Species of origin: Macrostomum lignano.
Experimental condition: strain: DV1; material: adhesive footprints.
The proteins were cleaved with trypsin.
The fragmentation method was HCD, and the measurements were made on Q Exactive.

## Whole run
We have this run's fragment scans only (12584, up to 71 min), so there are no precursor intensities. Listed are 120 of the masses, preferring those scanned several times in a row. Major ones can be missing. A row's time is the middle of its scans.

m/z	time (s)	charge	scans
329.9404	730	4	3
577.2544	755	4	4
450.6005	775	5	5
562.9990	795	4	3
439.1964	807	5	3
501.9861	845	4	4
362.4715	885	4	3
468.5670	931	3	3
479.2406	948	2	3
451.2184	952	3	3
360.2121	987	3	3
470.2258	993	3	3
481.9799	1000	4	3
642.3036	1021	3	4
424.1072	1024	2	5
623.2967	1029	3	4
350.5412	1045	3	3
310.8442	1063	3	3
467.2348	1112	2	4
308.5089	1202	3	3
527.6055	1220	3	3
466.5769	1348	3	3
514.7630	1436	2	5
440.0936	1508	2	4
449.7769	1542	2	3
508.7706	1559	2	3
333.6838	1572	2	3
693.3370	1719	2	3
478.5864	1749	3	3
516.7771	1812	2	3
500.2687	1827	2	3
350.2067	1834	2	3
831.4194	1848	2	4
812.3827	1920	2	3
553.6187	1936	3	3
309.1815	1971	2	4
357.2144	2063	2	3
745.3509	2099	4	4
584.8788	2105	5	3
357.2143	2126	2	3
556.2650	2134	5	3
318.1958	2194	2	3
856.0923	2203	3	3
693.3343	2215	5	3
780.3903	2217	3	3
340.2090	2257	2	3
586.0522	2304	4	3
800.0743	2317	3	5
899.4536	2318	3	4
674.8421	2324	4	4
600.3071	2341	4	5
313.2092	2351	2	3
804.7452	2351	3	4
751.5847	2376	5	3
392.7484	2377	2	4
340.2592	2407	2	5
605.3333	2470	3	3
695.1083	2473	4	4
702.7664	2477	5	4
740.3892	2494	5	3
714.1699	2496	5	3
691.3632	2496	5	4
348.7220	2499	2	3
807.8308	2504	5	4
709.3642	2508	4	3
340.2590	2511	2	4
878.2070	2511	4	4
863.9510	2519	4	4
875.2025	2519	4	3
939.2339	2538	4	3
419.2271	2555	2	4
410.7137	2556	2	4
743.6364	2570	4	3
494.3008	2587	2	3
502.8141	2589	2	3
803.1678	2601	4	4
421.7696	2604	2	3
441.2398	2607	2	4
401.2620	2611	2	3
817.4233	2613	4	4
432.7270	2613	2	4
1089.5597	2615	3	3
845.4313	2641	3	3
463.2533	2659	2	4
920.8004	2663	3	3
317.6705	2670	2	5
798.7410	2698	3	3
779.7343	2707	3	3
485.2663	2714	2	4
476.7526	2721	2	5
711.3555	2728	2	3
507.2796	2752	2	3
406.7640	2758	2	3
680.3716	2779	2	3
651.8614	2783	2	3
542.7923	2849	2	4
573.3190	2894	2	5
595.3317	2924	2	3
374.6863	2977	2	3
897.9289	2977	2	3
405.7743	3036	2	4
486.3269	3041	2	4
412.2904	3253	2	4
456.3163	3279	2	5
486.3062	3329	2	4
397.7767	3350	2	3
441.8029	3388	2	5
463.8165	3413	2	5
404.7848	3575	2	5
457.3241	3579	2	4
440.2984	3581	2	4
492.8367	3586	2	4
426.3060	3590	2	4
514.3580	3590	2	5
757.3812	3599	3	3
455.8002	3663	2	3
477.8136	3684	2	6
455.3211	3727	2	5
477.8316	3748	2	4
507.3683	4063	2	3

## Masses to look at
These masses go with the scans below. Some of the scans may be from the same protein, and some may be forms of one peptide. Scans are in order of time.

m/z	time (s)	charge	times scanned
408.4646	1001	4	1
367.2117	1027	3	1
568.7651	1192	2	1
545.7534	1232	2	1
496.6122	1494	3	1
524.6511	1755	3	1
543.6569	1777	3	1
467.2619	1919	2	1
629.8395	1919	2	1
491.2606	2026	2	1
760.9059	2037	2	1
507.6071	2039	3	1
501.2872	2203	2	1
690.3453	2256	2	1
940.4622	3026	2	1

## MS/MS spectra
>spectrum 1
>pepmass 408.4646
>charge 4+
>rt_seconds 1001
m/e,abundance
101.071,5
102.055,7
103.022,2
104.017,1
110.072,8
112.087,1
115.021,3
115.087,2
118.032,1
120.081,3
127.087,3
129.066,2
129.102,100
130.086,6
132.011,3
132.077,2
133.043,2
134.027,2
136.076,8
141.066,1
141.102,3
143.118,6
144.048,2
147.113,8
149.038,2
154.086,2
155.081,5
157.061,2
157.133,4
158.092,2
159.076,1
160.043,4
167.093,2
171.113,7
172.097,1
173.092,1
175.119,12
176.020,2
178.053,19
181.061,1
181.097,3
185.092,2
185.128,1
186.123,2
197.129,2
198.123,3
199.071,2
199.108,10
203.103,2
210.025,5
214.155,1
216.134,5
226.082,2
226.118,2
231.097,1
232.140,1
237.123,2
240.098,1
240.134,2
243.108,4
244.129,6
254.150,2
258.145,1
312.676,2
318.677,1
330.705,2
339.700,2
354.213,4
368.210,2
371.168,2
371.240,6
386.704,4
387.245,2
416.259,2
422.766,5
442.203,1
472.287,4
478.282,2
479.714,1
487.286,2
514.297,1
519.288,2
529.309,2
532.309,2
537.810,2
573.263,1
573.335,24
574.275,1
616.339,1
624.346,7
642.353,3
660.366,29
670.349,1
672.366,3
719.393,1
Sequence: NQQADTEALKEQKK (0.90)
Source protein: BiP (A0A1I8H5I1)
Ions assigned: [(129.102, "y1-H2O"), (147.113, "y1"), (102.055, "imm(E)"), (130.086, "y1-NH3"), (422.766, "y7++"), (101.071, "imm(Q)"), (243.108, "b2"), (478.282, "y8-H2O++"), (371.168, "b3"), (387.245, "y6++"), (532.309, "y4"), (330.705, "y5++"), (487.286, "y8++"), (226.082, "b2-NH3"), (537.810, "y9++"), (514.297, "y4-H2O"), (442.203, "b4"), (258.145, "y4-NH3++")]

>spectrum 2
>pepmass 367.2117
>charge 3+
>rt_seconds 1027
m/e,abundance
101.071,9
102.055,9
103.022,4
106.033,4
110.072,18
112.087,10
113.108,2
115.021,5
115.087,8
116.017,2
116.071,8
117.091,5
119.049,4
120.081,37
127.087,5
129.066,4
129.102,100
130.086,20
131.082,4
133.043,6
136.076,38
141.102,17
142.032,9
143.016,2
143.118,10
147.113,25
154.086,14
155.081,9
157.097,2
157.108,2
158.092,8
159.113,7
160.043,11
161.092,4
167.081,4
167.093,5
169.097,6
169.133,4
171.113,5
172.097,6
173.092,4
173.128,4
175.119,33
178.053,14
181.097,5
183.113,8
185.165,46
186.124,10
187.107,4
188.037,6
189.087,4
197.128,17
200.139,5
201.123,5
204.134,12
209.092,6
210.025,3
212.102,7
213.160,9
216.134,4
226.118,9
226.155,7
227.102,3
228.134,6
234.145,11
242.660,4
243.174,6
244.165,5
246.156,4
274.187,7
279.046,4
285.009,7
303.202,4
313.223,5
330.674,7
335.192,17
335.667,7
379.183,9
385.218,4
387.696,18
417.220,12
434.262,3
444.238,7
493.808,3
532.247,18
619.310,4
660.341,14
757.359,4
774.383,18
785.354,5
Sequence: IVINKDQNR (0.99)
Source protein: BiP (A0A1I8H5I1)
Ions assigned: [(185.165, "a2"), (175.119, "y1"), (387.696, "y6++"), (532.247, "y4"), (774.383, "y6"), (660.341, "y5"), (417.220, "y3"), (112.087, "imm(R-NH3)"), (213.160, "b2"), (379.183, "y6-NH3++"), (101.071, "imm(Q)"), (158.092, "y1-NH3"), (444.238, "y7++"), (330.674, "y5++"), (757.359, "y6-NH3"), (157.108, "y1-H2O")]

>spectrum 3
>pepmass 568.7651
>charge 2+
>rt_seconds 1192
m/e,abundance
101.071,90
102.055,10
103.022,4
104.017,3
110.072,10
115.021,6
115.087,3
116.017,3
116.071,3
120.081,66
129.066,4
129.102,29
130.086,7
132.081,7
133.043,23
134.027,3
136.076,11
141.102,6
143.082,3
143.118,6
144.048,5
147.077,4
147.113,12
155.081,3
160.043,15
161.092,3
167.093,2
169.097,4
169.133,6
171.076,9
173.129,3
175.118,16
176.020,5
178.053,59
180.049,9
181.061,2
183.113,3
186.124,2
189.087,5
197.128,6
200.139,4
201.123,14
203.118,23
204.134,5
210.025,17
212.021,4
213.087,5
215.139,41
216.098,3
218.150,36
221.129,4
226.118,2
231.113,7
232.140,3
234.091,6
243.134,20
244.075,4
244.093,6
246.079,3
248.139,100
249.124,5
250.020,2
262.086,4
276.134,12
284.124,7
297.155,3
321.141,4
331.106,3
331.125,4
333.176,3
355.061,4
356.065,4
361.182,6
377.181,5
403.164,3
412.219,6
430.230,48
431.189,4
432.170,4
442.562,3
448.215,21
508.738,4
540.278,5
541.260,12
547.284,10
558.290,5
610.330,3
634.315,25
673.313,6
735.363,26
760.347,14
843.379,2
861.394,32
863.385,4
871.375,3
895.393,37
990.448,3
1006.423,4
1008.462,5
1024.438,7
Sequence: (cam)-AFTSDQPDAK (0.90)
Source protein: EF-hand domain-containing protein (BOX15_Mlig029988g2, A0A267GI32)
Ions assigned: [(248.139, "a2"), (101.071, "a1"), (120.081, "imm(F)"), (430.230, "y4"), (218.150, "y2"), (861.394, "y8"), (129.102, "y1-H2O"), (760.347, "y7"), (201.123, "y2-NH3"), (541.260, "y5-NH3"), (147.113, "y1"), (276.134, "b2"), (171.076, "int. TS-H2O"), (284.124, "int. PDA"), (231.113, "int. FT-H2O"), (130.086, "y1-NH3"), (412.219, "y4-H2O"), (244.093, "int. DQ"), (673.313, "y6"), (1008.462, "y9"), (213.087, "int. PD"), (189.087, "int. TS"), (540.278, "y5-H2O"), (249.124, "int. FT"), (558.290, "y5"), (377.181, "b3"), (129.066, "b1"), (221.129, "int. FT-CO"), (200.139, "y2-H2O"), (432.170, "int. TSDQ"), (331.125, "int. SDQ"), (216.098, "int. DQ-CO"), (990.448, "y9-H2O"), (333.176, "y3"), (161.092, "int. TS-CO"), (226.118, "int. QP"), (843.379, "y8-H2O")]

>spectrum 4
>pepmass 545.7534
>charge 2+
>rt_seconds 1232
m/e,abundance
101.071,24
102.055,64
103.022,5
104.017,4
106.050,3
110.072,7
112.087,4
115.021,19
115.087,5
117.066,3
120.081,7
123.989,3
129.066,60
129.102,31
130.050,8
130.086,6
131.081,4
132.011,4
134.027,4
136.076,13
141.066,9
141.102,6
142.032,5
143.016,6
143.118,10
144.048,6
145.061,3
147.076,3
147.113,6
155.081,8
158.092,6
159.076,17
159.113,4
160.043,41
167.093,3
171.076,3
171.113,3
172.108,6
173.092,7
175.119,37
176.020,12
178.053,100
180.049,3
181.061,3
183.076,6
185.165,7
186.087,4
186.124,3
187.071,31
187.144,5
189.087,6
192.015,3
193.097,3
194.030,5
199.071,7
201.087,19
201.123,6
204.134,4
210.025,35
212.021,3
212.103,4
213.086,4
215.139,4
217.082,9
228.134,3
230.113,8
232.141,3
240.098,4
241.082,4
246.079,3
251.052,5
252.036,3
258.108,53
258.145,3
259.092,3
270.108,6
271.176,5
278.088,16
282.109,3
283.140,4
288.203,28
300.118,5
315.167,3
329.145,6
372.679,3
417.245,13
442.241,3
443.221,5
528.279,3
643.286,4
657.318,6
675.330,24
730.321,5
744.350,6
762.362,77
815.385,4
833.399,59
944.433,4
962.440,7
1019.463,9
Sequence: AGEASEEELR (0.99)
Source protein: 60S ribosomal protein L13 (BOX15_Mlig018539g2, A0A267GDA5)
Ions assigned: [(762.362, "y6"), (102.055, "imm(E)"), (129.066, "b2"), (833.399, "y7"), (258.108, "b3"), (175.119, "y1"), (288.203, "y2"), (101.071, "a2"), (675.330, "y5"), (417.245, "y3"), (1019.463, "y9"), (230.113, "a3"), (962.440, "y8"), (158.092, "y1-NH3"), (329.145, "b4"), (657.318, "y5-H2O"), (744.350, "y6-H2O"), (271.176, "y2-NH3"), (944.433, "y8-H2O"), (815.385, "y7-H2O"), (112.087, "imm(R-NH3)"), (240.098, "b3-H2O"), (528.279, "y4-H2O"), (372.679, "y6-H2O++")]

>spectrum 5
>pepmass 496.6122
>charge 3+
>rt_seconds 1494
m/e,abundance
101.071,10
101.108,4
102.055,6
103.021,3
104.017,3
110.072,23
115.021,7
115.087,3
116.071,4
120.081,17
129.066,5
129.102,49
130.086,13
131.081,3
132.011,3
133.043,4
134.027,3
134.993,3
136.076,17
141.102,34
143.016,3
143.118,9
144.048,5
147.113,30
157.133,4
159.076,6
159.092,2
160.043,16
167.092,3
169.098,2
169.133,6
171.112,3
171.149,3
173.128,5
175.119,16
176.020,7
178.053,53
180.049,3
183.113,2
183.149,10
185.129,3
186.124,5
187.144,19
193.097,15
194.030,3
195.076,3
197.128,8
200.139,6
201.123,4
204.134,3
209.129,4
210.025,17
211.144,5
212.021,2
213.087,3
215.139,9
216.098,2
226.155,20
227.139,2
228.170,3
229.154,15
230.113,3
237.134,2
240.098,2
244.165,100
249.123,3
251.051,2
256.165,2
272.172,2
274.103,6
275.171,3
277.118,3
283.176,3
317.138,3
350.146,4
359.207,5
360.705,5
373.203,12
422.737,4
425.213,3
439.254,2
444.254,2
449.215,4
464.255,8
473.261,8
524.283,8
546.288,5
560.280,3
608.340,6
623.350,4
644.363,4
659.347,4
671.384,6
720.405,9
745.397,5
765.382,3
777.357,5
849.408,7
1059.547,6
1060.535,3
Sequence: (cam)-KPLPDHVTIADPK (0.60) / K(cam)PLPDHVTIADPK (0.25)
Source protein: 40S ribosomal protein S3 (BOX15_Mlig030908g4, A0A267H1J2)
Ions assigned, taking the likeliest candidate: [(244.165, "y2"), (129.102, "y1-H2O"), (147.113, "y1"), (110.072, "imm(H)"), (226.155, "y2-H2O"), (130.086, "y1-NH3"), (373.203, "b6++"), (464.255, "b8-H2O++"), (473.261, "b8++"), (608.340, "b5"), (745.397, "b6"), (186.124, "b1"), (101.108, "imm(K)"), (449.215, "int. PDHV"), (350.146, "int. PDH"), (422.737, "b7++"), (644.363, "y6"), (659.347, "int. PLPDHV"), (560.280, "int. PLPDH"), (283.176, "b2"), (227.139, "y2-NH3")]

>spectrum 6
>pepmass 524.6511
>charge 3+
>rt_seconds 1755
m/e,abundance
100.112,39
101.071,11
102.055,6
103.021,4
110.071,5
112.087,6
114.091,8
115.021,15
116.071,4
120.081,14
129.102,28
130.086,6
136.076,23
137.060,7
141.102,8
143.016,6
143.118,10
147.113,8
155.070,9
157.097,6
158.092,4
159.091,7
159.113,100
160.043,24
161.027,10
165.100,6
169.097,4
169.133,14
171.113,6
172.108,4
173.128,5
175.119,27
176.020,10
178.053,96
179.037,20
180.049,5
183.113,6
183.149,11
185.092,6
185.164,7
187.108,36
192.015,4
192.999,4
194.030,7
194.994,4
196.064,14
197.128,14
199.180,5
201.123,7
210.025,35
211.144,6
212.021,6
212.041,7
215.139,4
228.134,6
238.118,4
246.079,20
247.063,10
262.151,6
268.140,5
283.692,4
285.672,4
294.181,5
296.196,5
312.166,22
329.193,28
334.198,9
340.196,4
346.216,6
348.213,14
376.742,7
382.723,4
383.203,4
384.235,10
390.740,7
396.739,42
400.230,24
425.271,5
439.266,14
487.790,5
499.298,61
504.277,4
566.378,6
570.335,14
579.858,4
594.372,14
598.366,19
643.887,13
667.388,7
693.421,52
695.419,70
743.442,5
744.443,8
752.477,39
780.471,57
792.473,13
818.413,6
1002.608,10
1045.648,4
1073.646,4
Sequence: SVVQRPLPPVVAPGR (0.99)
Source protein: 60S ribosomal protein L13 (BOX15_Mlig018539g2, A0A267GDA5)
Ions assigned: [(159.113, "a2"), (695.419, "y7"), (499.298, "y5"), (780.471, "b7"), (693.421, "y13++"), (396.739, "y8++"), (752.477, "a7"), (187.108, "b2"), (329.193, "y3"), (175.119, "y1"), (400.230, "y4"), (312.166, "y3-NH3"), (598.366, "y6"), (348.213, "y7++"), (197.128, "int. PV"), (169.133, "int. PV-CO"), (570.335, "b5"), (439.266, "b8++"), (643.887, "y12++"), (792.473, "y8"), (183.149, "int. PL-CO"), (101.071, "imm(Q)"), (143.118, "int. VA-CO"), (1002.608, "y10"), (384.235, "int. VQR"), (334.198, "b6++"), (667.388, "b6"), (390.740, "b7++"), (165.100, "y3++"), (211.144, "int. PL"), (112.087, "imm(R-NH3)"), (171.113, "int. VA"), (228.134, "int. VQ"), (487.790, "b9++"), (294.181, "int. PPV"), (296.196, "int. PVV"), (1073.646, "b10"), (383.203, "y4-NH3"), (285.672, "b5++"), (1045.648, "a10"), (579.858, "y11++"), (158.092, "y1-NH3"), (169.097, "b2-H2O")]

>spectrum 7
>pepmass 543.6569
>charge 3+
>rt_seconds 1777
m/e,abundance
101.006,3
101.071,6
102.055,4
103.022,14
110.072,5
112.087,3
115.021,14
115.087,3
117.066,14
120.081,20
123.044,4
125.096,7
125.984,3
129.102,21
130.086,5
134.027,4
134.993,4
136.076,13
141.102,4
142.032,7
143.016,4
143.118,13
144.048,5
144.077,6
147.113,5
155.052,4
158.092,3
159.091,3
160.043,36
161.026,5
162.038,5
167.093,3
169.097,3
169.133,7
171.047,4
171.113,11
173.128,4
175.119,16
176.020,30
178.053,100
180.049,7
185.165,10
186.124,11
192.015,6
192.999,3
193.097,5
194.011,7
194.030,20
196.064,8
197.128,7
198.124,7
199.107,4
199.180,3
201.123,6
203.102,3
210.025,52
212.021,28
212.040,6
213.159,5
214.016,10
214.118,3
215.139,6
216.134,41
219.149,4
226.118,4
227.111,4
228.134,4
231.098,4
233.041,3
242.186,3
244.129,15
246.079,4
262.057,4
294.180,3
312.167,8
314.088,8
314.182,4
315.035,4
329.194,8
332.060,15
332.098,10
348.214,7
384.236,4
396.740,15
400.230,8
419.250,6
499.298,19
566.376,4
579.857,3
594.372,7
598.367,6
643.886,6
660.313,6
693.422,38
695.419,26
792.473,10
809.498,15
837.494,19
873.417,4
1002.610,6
Against scan 6, the neutral mass is about 57.02 Da heavier. Recurring here: that scan's y7, y7++, y8, y8++, y10, y11++, y12++ and y13++. Shifted by that mass, divided by the ion's charge: scan 6's b2 to 244.129, b5++ to 314.182, b7 to 837.494, b7++ to 419.250.
Sequence: (cam)-SVVQRPLPPVVAPGR (0.60)
Source protein: 60S ribosomal protein L13 (BOX15_Mlig018539g2, A0A267GDA5), if the peptide is right
Ions assigned: [(216.134, "a2"), (693.422, "y13++"), (695.419, "y7"), (837.494, "b7"), (499.298, "y5"), (175.119, "y1"), (396.740, "y8++"), (244.129, "b2"), (809.498, "a7"), (117.066, "a1"), (792.473, "y8"), (329.194, "y3"), (400.230, "y4"), (312.167, "y3-NH3"), (348.214, "y7++"), (643.886, "y12++"), (598.367, "y6"), (419.250, "b7++"), (1002.610, "y10"), (101.071, "imm(Q)"), (314.182, "b5++"), (384.236, "int. VQR"), (226.118, "b2-H2O"), (294.180, "int. PPV"), (158.092, "y1-NH3"), (112.087, "imm(R-NH3)"), (579.857, "y11++")]

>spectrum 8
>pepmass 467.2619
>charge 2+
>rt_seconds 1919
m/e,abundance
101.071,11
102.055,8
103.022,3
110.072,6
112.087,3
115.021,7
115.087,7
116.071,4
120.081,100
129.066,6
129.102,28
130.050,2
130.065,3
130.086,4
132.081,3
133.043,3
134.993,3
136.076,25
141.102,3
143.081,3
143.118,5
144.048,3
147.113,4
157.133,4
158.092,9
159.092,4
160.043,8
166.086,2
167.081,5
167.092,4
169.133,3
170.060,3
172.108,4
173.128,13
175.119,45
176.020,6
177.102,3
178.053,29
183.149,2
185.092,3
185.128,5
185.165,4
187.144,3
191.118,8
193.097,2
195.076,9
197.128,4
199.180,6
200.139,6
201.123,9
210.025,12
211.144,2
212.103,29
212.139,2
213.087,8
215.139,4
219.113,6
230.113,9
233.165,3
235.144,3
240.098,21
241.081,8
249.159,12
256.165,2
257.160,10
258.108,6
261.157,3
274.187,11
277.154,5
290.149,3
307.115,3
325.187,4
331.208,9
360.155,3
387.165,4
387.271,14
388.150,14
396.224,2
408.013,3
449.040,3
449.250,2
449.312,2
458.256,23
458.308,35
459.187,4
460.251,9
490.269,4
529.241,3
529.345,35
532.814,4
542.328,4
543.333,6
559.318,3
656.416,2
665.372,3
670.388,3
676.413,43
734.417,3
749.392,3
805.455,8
Sequence: QEFAALVR (0.99)
Source protein: EF-hand domain-containing protein (BOX15_Mlig029988g2, A0A267GI32)
Ions assigned: [(120.081, "imm(F)"), (175.119, "y1"), (676.413, "y6"), (529.345, "y5"), (458.308, "y4"), (458.256, "parent-H2O++"), (240.098, "b2-H2O"), (387.271, "y3"), (388.150, "b3-NH3"), (101.071, "a1"), (274.187, "y2"), (257.160, "y2-NH3"), (230.113, "a2"), (158.092, "y1-NH3"), (191.118, "int. FA-CO"), (102.055, "imm(E)"), (805.455, "y7"), (241.081, "b2-NH3"), (115.087, "int. AA-CO"), (219.113, "int. FA"), (258.108, "b2"), (185.128, "int. AL"), (459.187, "b4-NH3"), (157.133, "int. AL-CO"), (387.165, "b3-H2O"), (290.149, "int. FAA"), (529.241, "b5-H2O"), (143.081, "int. AA"), (112.087, "imm(R-NH3)"), (256.165, "int. AAL")]

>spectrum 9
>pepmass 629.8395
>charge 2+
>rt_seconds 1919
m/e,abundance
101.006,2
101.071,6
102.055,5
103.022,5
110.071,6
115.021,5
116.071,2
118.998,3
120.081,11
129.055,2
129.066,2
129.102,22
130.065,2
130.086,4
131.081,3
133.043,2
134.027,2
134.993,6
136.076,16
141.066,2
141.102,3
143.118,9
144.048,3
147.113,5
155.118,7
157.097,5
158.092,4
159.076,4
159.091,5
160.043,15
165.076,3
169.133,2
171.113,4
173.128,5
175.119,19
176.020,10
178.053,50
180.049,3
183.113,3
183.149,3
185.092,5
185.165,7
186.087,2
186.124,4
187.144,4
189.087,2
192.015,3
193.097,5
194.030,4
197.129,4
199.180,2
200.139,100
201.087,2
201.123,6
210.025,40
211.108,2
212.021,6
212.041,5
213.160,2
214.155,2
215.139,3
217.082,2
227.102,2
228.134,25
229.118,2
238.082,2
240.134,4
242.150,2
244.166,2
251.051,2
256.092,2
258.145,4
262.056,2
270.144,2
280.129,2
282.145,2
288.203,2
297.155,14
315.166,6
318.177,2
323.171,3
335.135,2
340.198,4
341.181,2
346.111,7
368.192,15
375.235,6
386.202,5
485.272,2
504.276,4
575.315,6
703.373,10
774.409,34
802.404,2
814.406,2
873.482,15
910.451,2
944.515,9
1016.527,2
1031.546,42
Sequence: (cam)-GLSAVAQAESLR (0.60)
Source protein: 40S ribosomal protein S3 (BOX15_Mlig030908g4, A0A267H1J2), if the peptide is right
Ions assigned: [(200.139, "a2"), (1031.546, "y10"), (774.409, "y7"), (228.134, "b2"), (175.119, "y1"), (873.482, "y8"), (368.192, "b4-H2O"), (297.155, "b3-H2O"), (703.373, "y6"), (944.515, "y9"), (143.118, "int. AV-CO"), (201.123, "int. LS"), (575.315, "y5"), (315.166, "b3"), (101.071, "imm(Q)"), (375.235, "y3"), (102.055, "imm(E)"), (386.202, "b4"), (173.128, "int. LS-CO"), (159.076, "int. SA"), (171.113, "int. AV"), (258.145, "int. SAV"), (504.276, "y4"), (240.134, "int. SAV-H2O"), (158.092, "y1-NH3"), (183.113, "int. LS-H2O"), (131.081, "int. SA-CO"), (485.272, "b5"), (242.150, "int. AVA"), (288.203, "y2"), (217.082, "int. ES"), (201.087, "int. AE"), (189.087, "int. ES-CO"), (141.066, "int. SA-H2O")]

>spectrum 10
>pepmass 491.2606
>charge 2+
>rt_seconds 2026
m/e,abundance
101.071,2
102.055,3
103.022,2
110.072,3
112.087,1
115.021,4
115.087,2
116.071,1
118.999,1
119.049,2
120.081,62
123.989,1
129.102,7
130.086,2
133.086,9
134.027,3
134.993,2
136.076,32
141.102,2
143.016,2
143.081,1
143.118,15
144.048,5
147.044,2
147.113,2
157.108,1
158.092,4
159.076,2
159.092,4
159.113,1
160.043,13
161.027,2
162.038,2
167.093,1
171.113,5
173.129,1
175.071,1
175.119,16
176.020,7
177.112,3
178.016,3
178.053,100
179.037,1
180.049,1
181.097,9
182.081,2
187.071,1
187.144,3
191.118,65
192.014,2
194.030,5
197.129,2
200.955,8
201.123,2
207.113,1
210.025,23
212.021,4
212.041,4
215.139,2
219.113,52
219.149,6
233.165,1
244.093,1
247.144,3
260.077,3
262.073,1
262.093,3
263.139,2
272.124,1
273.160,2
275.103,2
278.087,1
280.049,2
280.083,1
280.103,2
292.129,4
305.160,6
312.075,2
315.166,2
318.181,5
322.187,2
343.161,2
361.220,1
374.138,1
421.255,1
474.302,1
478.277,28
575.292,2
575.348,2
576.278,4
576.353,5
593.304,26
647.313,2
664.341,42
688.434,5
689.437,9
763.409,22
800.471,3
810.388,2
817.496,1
Sequence: AFVAN(deam)GVFR (0.99)
Source protein: 40S ribosomal protein S3 (BOX15_Mlig030908g4, A0A267H1J2)
Ions assigned: [(191.118, "a2"), (120.081, "imm(F)"), (219.113, "b2"), (664.341, "y6"), (478.277, "y4"), (593.304, "y5"), (763.409, "y7"), (175.119, "y1"), (143.118, "int. VA-CO"), (305.160, "y2-NH3"), (219.149, "int. FV-CO"), (318.181, "b3"), (171.113, "int. VA"), (158.092, "y1-NH3"), (576.278, "y5-NH3"), (247.144, "int. FV"), (322.187, "y2"), (159.076, "int. AN(deam)-CO"), (647.313, "y6-NH3"), (343.161, "int. VAN(deam)G"), (244.093, "int. AN(deam)G"), (272.124, "int. N(deam)GV"), (157.108, "y1-H2O"), (112.087, "imm(R-NH3)"), (421.255, "y3"), (187.071, "int. AN(deam)")]

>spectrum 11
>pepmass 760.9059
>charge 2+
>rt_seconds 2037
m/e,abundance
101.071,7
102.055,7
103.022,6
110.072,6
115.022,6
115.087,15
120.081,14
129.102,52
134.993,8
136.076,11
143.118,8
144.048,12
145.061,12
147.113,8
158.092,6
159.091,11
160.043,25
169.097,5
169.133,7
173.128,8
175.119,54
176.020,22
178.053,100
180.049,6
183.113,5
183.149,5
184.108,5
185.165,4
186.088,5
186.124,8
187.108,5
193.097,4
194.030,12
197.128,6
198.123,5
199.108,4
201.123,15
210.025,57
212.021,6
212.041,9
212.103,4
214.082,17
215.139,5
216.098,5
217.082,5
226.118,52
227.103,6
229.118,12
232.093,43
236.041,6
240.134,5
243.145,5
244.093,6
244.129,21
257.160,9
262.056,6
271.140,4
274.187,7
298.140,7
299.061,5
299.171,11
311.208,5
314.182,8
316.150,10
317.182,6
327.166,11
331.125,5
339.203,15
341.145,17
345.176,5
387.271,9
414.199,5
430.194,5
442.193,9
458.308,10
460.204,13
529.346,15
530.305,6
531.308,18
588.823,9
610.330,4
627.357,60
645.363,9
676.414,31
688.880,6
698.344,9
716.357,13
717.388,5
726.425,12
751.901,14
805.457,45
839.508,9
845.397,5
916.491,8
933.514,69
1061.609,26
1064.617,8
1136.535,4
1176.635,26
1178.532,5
Relative to scan 8, the neutral mass is about 587.29 Da heavier. Recurring here: that scan's y1, y2, y3, y4, y5, y6 and y7. Moved by the same mass: that scan's b2 to 845.397 (b8 here).
Sequence: SGSLDKQEFAALVR (0.99)
Source protein: EF-hand domain-containing protein (BOX15_Mlig029988g2, A0A267GI32)
Ions assigned: [(933.514, "y8"), (175.119, "y1"), (805.457, "y7"), (232.093, "b3"), (676.414, "y6"), (1176.635, "y10"), (1061.609, "y9"), (531.308, "y9++"), (214.082, "b3-H2O"), (529.346, "y5"), (751.901, "parent-H2O++"), (120.081, "imm(F)"), (460.204, "b5"), (716.357, "b7"), (145.061, "b2"), (327.166, "b4-H2O"), (458.308, "y4"), (442.193, "b5-H2O"), (698.344, "b7-H2O"), (387.271, "y3"), (257.160, "y2-NH3"), (645.363, "y11++"), (588.823, "y10++"), (916.491, "y8-NH3"), (274.187, "y2"), (101.071, "imm(Q)"), (102.055, "imm(E)"), (317.182, "a4"), (158.092, "y1-NH3"), (688.880, "y12++"), (717.388, "y13++"), (845.397, "b8"), (414.199, "b8-H2O++"), (345.176, "b4")]
Likely interfering peptide: VSENPVSC(cam)PENPQLVPGALNR/3 at m/z 759.71, with b2 187.108, b3 316.150, b4 430.194, y5 530.305, y6 627.357, y7 726.425, y8 839.508, y10 1064.617

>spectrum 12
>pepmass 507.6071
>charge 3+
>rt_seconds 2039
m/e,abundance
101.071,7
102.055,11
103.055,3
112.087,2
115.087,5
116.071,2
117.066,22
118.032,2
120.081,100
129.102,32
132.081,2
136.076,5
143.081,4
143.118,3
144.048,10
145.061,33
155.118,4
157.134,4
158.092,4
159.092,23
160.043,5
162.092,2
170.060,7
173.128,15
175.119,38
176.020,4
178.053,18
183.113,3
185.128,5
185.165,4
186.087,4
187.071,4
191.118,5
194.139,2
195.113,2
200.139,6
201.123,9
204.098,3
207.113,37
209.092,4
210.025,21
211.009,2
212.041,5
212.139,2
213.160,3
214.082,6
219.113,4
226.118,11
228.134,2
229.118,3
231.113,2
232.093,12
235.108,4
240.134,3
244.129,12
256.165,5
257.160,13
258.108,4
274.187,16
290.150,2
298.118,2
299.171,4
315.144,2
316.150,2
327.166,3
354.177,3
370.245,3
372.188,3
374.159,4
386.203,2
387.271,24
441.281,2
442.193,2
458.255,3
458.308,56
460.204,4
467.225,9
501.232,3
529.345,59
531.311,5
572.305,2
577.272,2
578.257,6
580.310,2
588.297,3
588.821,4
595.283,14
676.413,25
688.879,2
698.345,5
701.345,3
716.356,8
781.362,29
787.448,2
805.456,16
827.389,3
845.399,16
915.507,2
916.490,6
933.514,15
Same neutral mass as scan 11, in a different charge state and at about the same time. Recurring here: that scan's y4, y5, y6, y7, y8, y9++, y10++ and y12++.
Sequence: SGSLDKQEFAALVR (0.99)
Source protein: EF-hand domain-containing protein (BOX15_Mlig029988g2, A0A267GI32)
Ions assigned: [(120.081, "imm(F)"), (529.345, "y5"), (458.308, "y4"), (175.119, "y1"), (145.061, "b2"), (676.413, "y6"), (387.271, "y3"), (117.066, "a2"), (805.456, "y7"), (845.399, "b8"), (274.187, "y2"), (933.514, "y8"), (173.128, "int. SL-CO"), (257.160, "y2-NH3"), (232.093, "b3"), (244.129, "int. DK"), (102.055, "imm(E)"), (201.123, "int. SL"), (716.356, "b7"), (101.071, "imm(Q)"), (214.082, "b3-H2O"), (916.490, "y8-NH3"), (115.087, "int. AA-CO"), (191.118, "int. FA-CO"), (185.128, "int. AL"), (698.345, "b7-H2O"), (256.165, "int. AAL"), (531.311, "y9++"), (588.821, "y10++"), (158.092, "y1-NH3"), (157.134, "int. AL-CO"), (219.113, "int. FA"), (143.081, "int. AA"), (460.204, "b5"), (185.165, "int. LV-CO"), (258.108, "int. QE"), (327.166, "b4-H2O"), (183.113, "int. SL-H2O"), (370.245, "y3-NH3"), (213.160, "int. LV"), (458.255, "y8-H2O++"), (588.297, "b6"), (827.389, "b8-H2O"), (372.188, "int. DKQ"), (501.232, "int. DKQE"), (204.098, "a3"), (229.118, "int. LD"), (442.193, "b5-H2O"), (580.310, "y10-NH3++"), (290.150, "int. FAA"), (787.448, "y7-H2O"), (316.150, "int. SLD"), (386.203, "int. KQE"), (441.281, "y4-NH3"), (688.879, "y12++"), (112.087, "imm(R-NH3)"), (915.507, "y8-H2O"), (194.139, "y3++")]

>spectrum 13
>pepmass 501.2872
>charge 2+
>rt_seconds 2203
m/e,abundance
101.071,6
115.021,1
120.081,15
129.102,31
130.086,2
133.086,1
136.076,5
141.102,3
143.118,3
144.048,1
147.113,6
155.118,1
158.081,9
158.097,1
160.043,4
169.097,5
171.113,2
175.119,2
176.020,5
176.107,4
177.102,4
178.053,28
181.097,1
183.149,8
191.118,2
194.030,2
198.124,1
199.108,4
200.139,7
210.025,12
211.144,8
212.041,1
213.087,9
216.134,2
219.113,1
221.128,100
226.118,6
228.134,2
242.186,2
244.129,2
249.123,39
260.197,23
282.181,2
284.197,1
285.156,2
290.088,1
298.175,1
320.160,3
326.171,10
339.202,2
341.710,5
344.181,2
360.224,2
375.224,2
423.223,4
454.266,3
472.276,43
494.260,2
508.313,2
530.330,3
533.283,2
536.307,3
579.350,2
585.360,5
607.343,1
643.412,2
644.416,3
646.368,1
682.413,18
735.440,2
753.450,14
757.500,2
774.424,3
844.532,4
Sequence: TFAPLPDLK (0.99)
Source protein: EF-hand domain-containing protein (BOX15_Mlig029988g2, A0A267GI32)
Ions assigned: [(221.128, "a2"), (472.276, "y4"), (249.123, "b2"), (129.102, "y1-H2O"), (260.197, "y2"), (682.413, "y6"), (120.081, "imm(F)"), (753.450, "y7"), (326.171, "int. LPD"), (213.087, "int. PD"), (183.149, "int. PL-CO"), (211.144, "int. PL"), (147.113, "y1"), (169.097, "int. AP"), (585.360, "y5"), (341.710, "y6++"), (423.223, "int. PLPD"), (454.266, "y4-H2O"), (320.160, "b3"), (141.102, "int. AP-CO"), (536.307, "int. PLPDL"), (242.186, "y2-H2O"), (130.086, "y1-NH3"), (191.118, "int. FA-CO"), (282.181, "int. APL"), (375.224, "y3"), (735.440, "y7-H2O"), (219.113, "int. FA")]

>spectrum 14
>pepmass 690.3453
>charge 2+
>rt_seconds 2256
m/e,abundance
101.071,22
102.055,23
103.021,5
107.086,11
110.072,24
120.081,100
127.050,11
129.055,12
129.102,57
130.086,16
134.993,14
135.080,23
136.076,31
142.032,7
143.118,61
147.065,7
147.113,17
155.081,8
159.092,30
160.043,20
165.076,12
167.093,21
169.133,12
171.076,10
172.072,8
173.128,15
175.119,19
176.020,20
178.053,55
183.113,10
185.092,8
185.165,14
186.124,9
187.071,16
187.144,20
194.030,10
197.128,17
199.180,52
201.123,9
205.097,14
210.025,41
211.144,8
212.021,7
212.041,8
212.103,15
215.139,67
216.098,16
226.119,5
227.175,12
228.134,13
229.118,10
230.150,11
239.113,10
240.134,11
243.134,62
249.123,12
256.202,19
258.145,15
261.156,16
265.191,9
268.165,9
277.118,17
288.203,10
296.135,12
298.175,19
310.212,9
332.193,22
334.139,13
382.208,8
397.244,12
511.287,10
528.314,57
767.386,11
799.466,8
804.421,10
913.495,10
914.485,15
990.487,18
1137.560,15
Sequence: IEFGEFEPVANK (0.95)
Source protein: EF-hand domain-containing protein (BOX15_Mlig029988g2, A0A267GI32)
Ions assigned: [(120.081, "imm(F)"), (215.139, "a2"), (243.134, "b2"), (129.102, "y1-H2O"), (528.314, "y5"), (102.055, "imm(E)"), (332.193, "y3"), (990.487, "y9"), (147.113, "y1"), (261.156, "y2"), (130.086, "y1-NH3"), (1137.560, "y10"), (334.139, "int. EFG"), (511.287, "y5-NH3"), (804.421, "y7"), (268.165, "int. PVA"), (382.208, "int. PVAN")]

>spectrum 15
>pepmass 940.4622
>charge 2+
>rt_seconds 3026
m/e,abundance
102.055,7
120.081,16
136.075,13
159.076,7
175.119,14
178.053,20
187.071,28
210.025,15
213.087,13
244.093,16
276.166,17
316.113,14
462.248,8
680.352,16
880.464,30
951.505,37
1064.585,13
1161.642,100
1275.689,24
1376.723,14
Sequence: GEETSTNPIASIFAWTR (0.99)
Source protein: isocitrate dehydrogenase (NADP(+)) (A0A1I8GIT1)
Ions assigned: [(1161.642, "y10"), (951.505, "y8"), (880.464, "y7"), (187.071, "b2"), (1275.689, "y11"), (276.166, "y2"), (120.081, "imm(F)"), (680.352, "y5"), (175.119, "y1"), (1376.723, "y12"), (316.113, "b3"), (1064.585, "y9"), (462.248, "y3"), (159.076, "a2"), (102.055, "imm(E)")]

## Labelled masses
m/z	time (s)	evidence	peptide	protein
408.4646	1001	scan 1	NQQADTEALKEQKK	BiP (A0A1I8H5I1)
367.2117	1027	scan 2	IVINKDQNR	BiP (A0A1I8H5I1)
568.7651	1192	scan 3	(cam)-AFTSDQPDAK	EF-hand domain-containing protein (A0A267GI32)
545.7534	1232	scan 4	AGEASEEELR	60S ribosomal protein L13 (A0A267GDA5)
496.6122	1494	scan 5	(cam)-KPLPDHVTIADPK (site uncertain)	40S ribosomal protein S3 (A0A267H1J2)
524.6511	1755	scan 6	SVVQRPLPPVVAPGR	60S ribosomal protein L13 (A0A267GDA5)
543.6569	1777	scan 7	(cam)-SVVQRPLPPVVAPGR (uncertain)	60S ribosomal protein L13 (A0A267GDA5), if the peptide is right
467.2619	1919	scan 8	QEFAALVR	EF-hand domain-containing protein (A0A267GI32)
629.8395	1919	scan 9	(cam)-GLSAVAQAESLR (uncertain)	40S ribosomal protein S3 (A0A267H1J2), if the peptide is right
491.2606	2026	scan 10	AFVAN(deam)GVFR	40S ribosomal protein S3 (A0A267H1J2)
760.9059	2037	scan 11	SGSLDKQEFAALVR	EF-hand domain-containing protein (A0A267GI32)
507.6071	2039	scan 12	SGSLDKQEFAALVR	EF-hand domain-containing protein (A0A267GI32)
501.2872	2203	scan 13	TFAPLPDLK	EF-hand domain-containing protein (A0A267GI32)
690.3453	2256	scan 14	IEFGEFEPVANK	EF-hand domain-containing protein (A0A267GI32)
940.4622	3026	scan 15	GEETSTNPIASIFAWTR	isocitrate dehydrogenase (NADP(+)) (A0A1I8GIT1)

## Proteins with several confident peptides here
- Scans 1 and 2: 2 peptides of BiP (A0A1I8H5I1). These scans cover residues 543-551 and 627-640 of its 679 residues.
- Scans 3, 8, 11, 12, 13 and 14: 5 peptides of EF-hand domain-containing protein (BOX15_Mlig029988g2, A0A267GI32). These scans cover residues 40-63 and 79-99 of its 157 residues.
- Scans 4 and 6: 2 peptides of 60S ribosomal protein L13 (BOX15_Mlig018539g2, A0A267GDA5). These scans cover residues 139-163 of its 211 residues. Scan 7 may belong here too.
- Scans 5 and 10: 2 peptides of 40S ribosomal protein S3 (BOX15_Mlig030908g4, A0A267H1J2). These scans cover residues 14-22 and 207-219 of its 244 residues. Scan 9 may belong here too.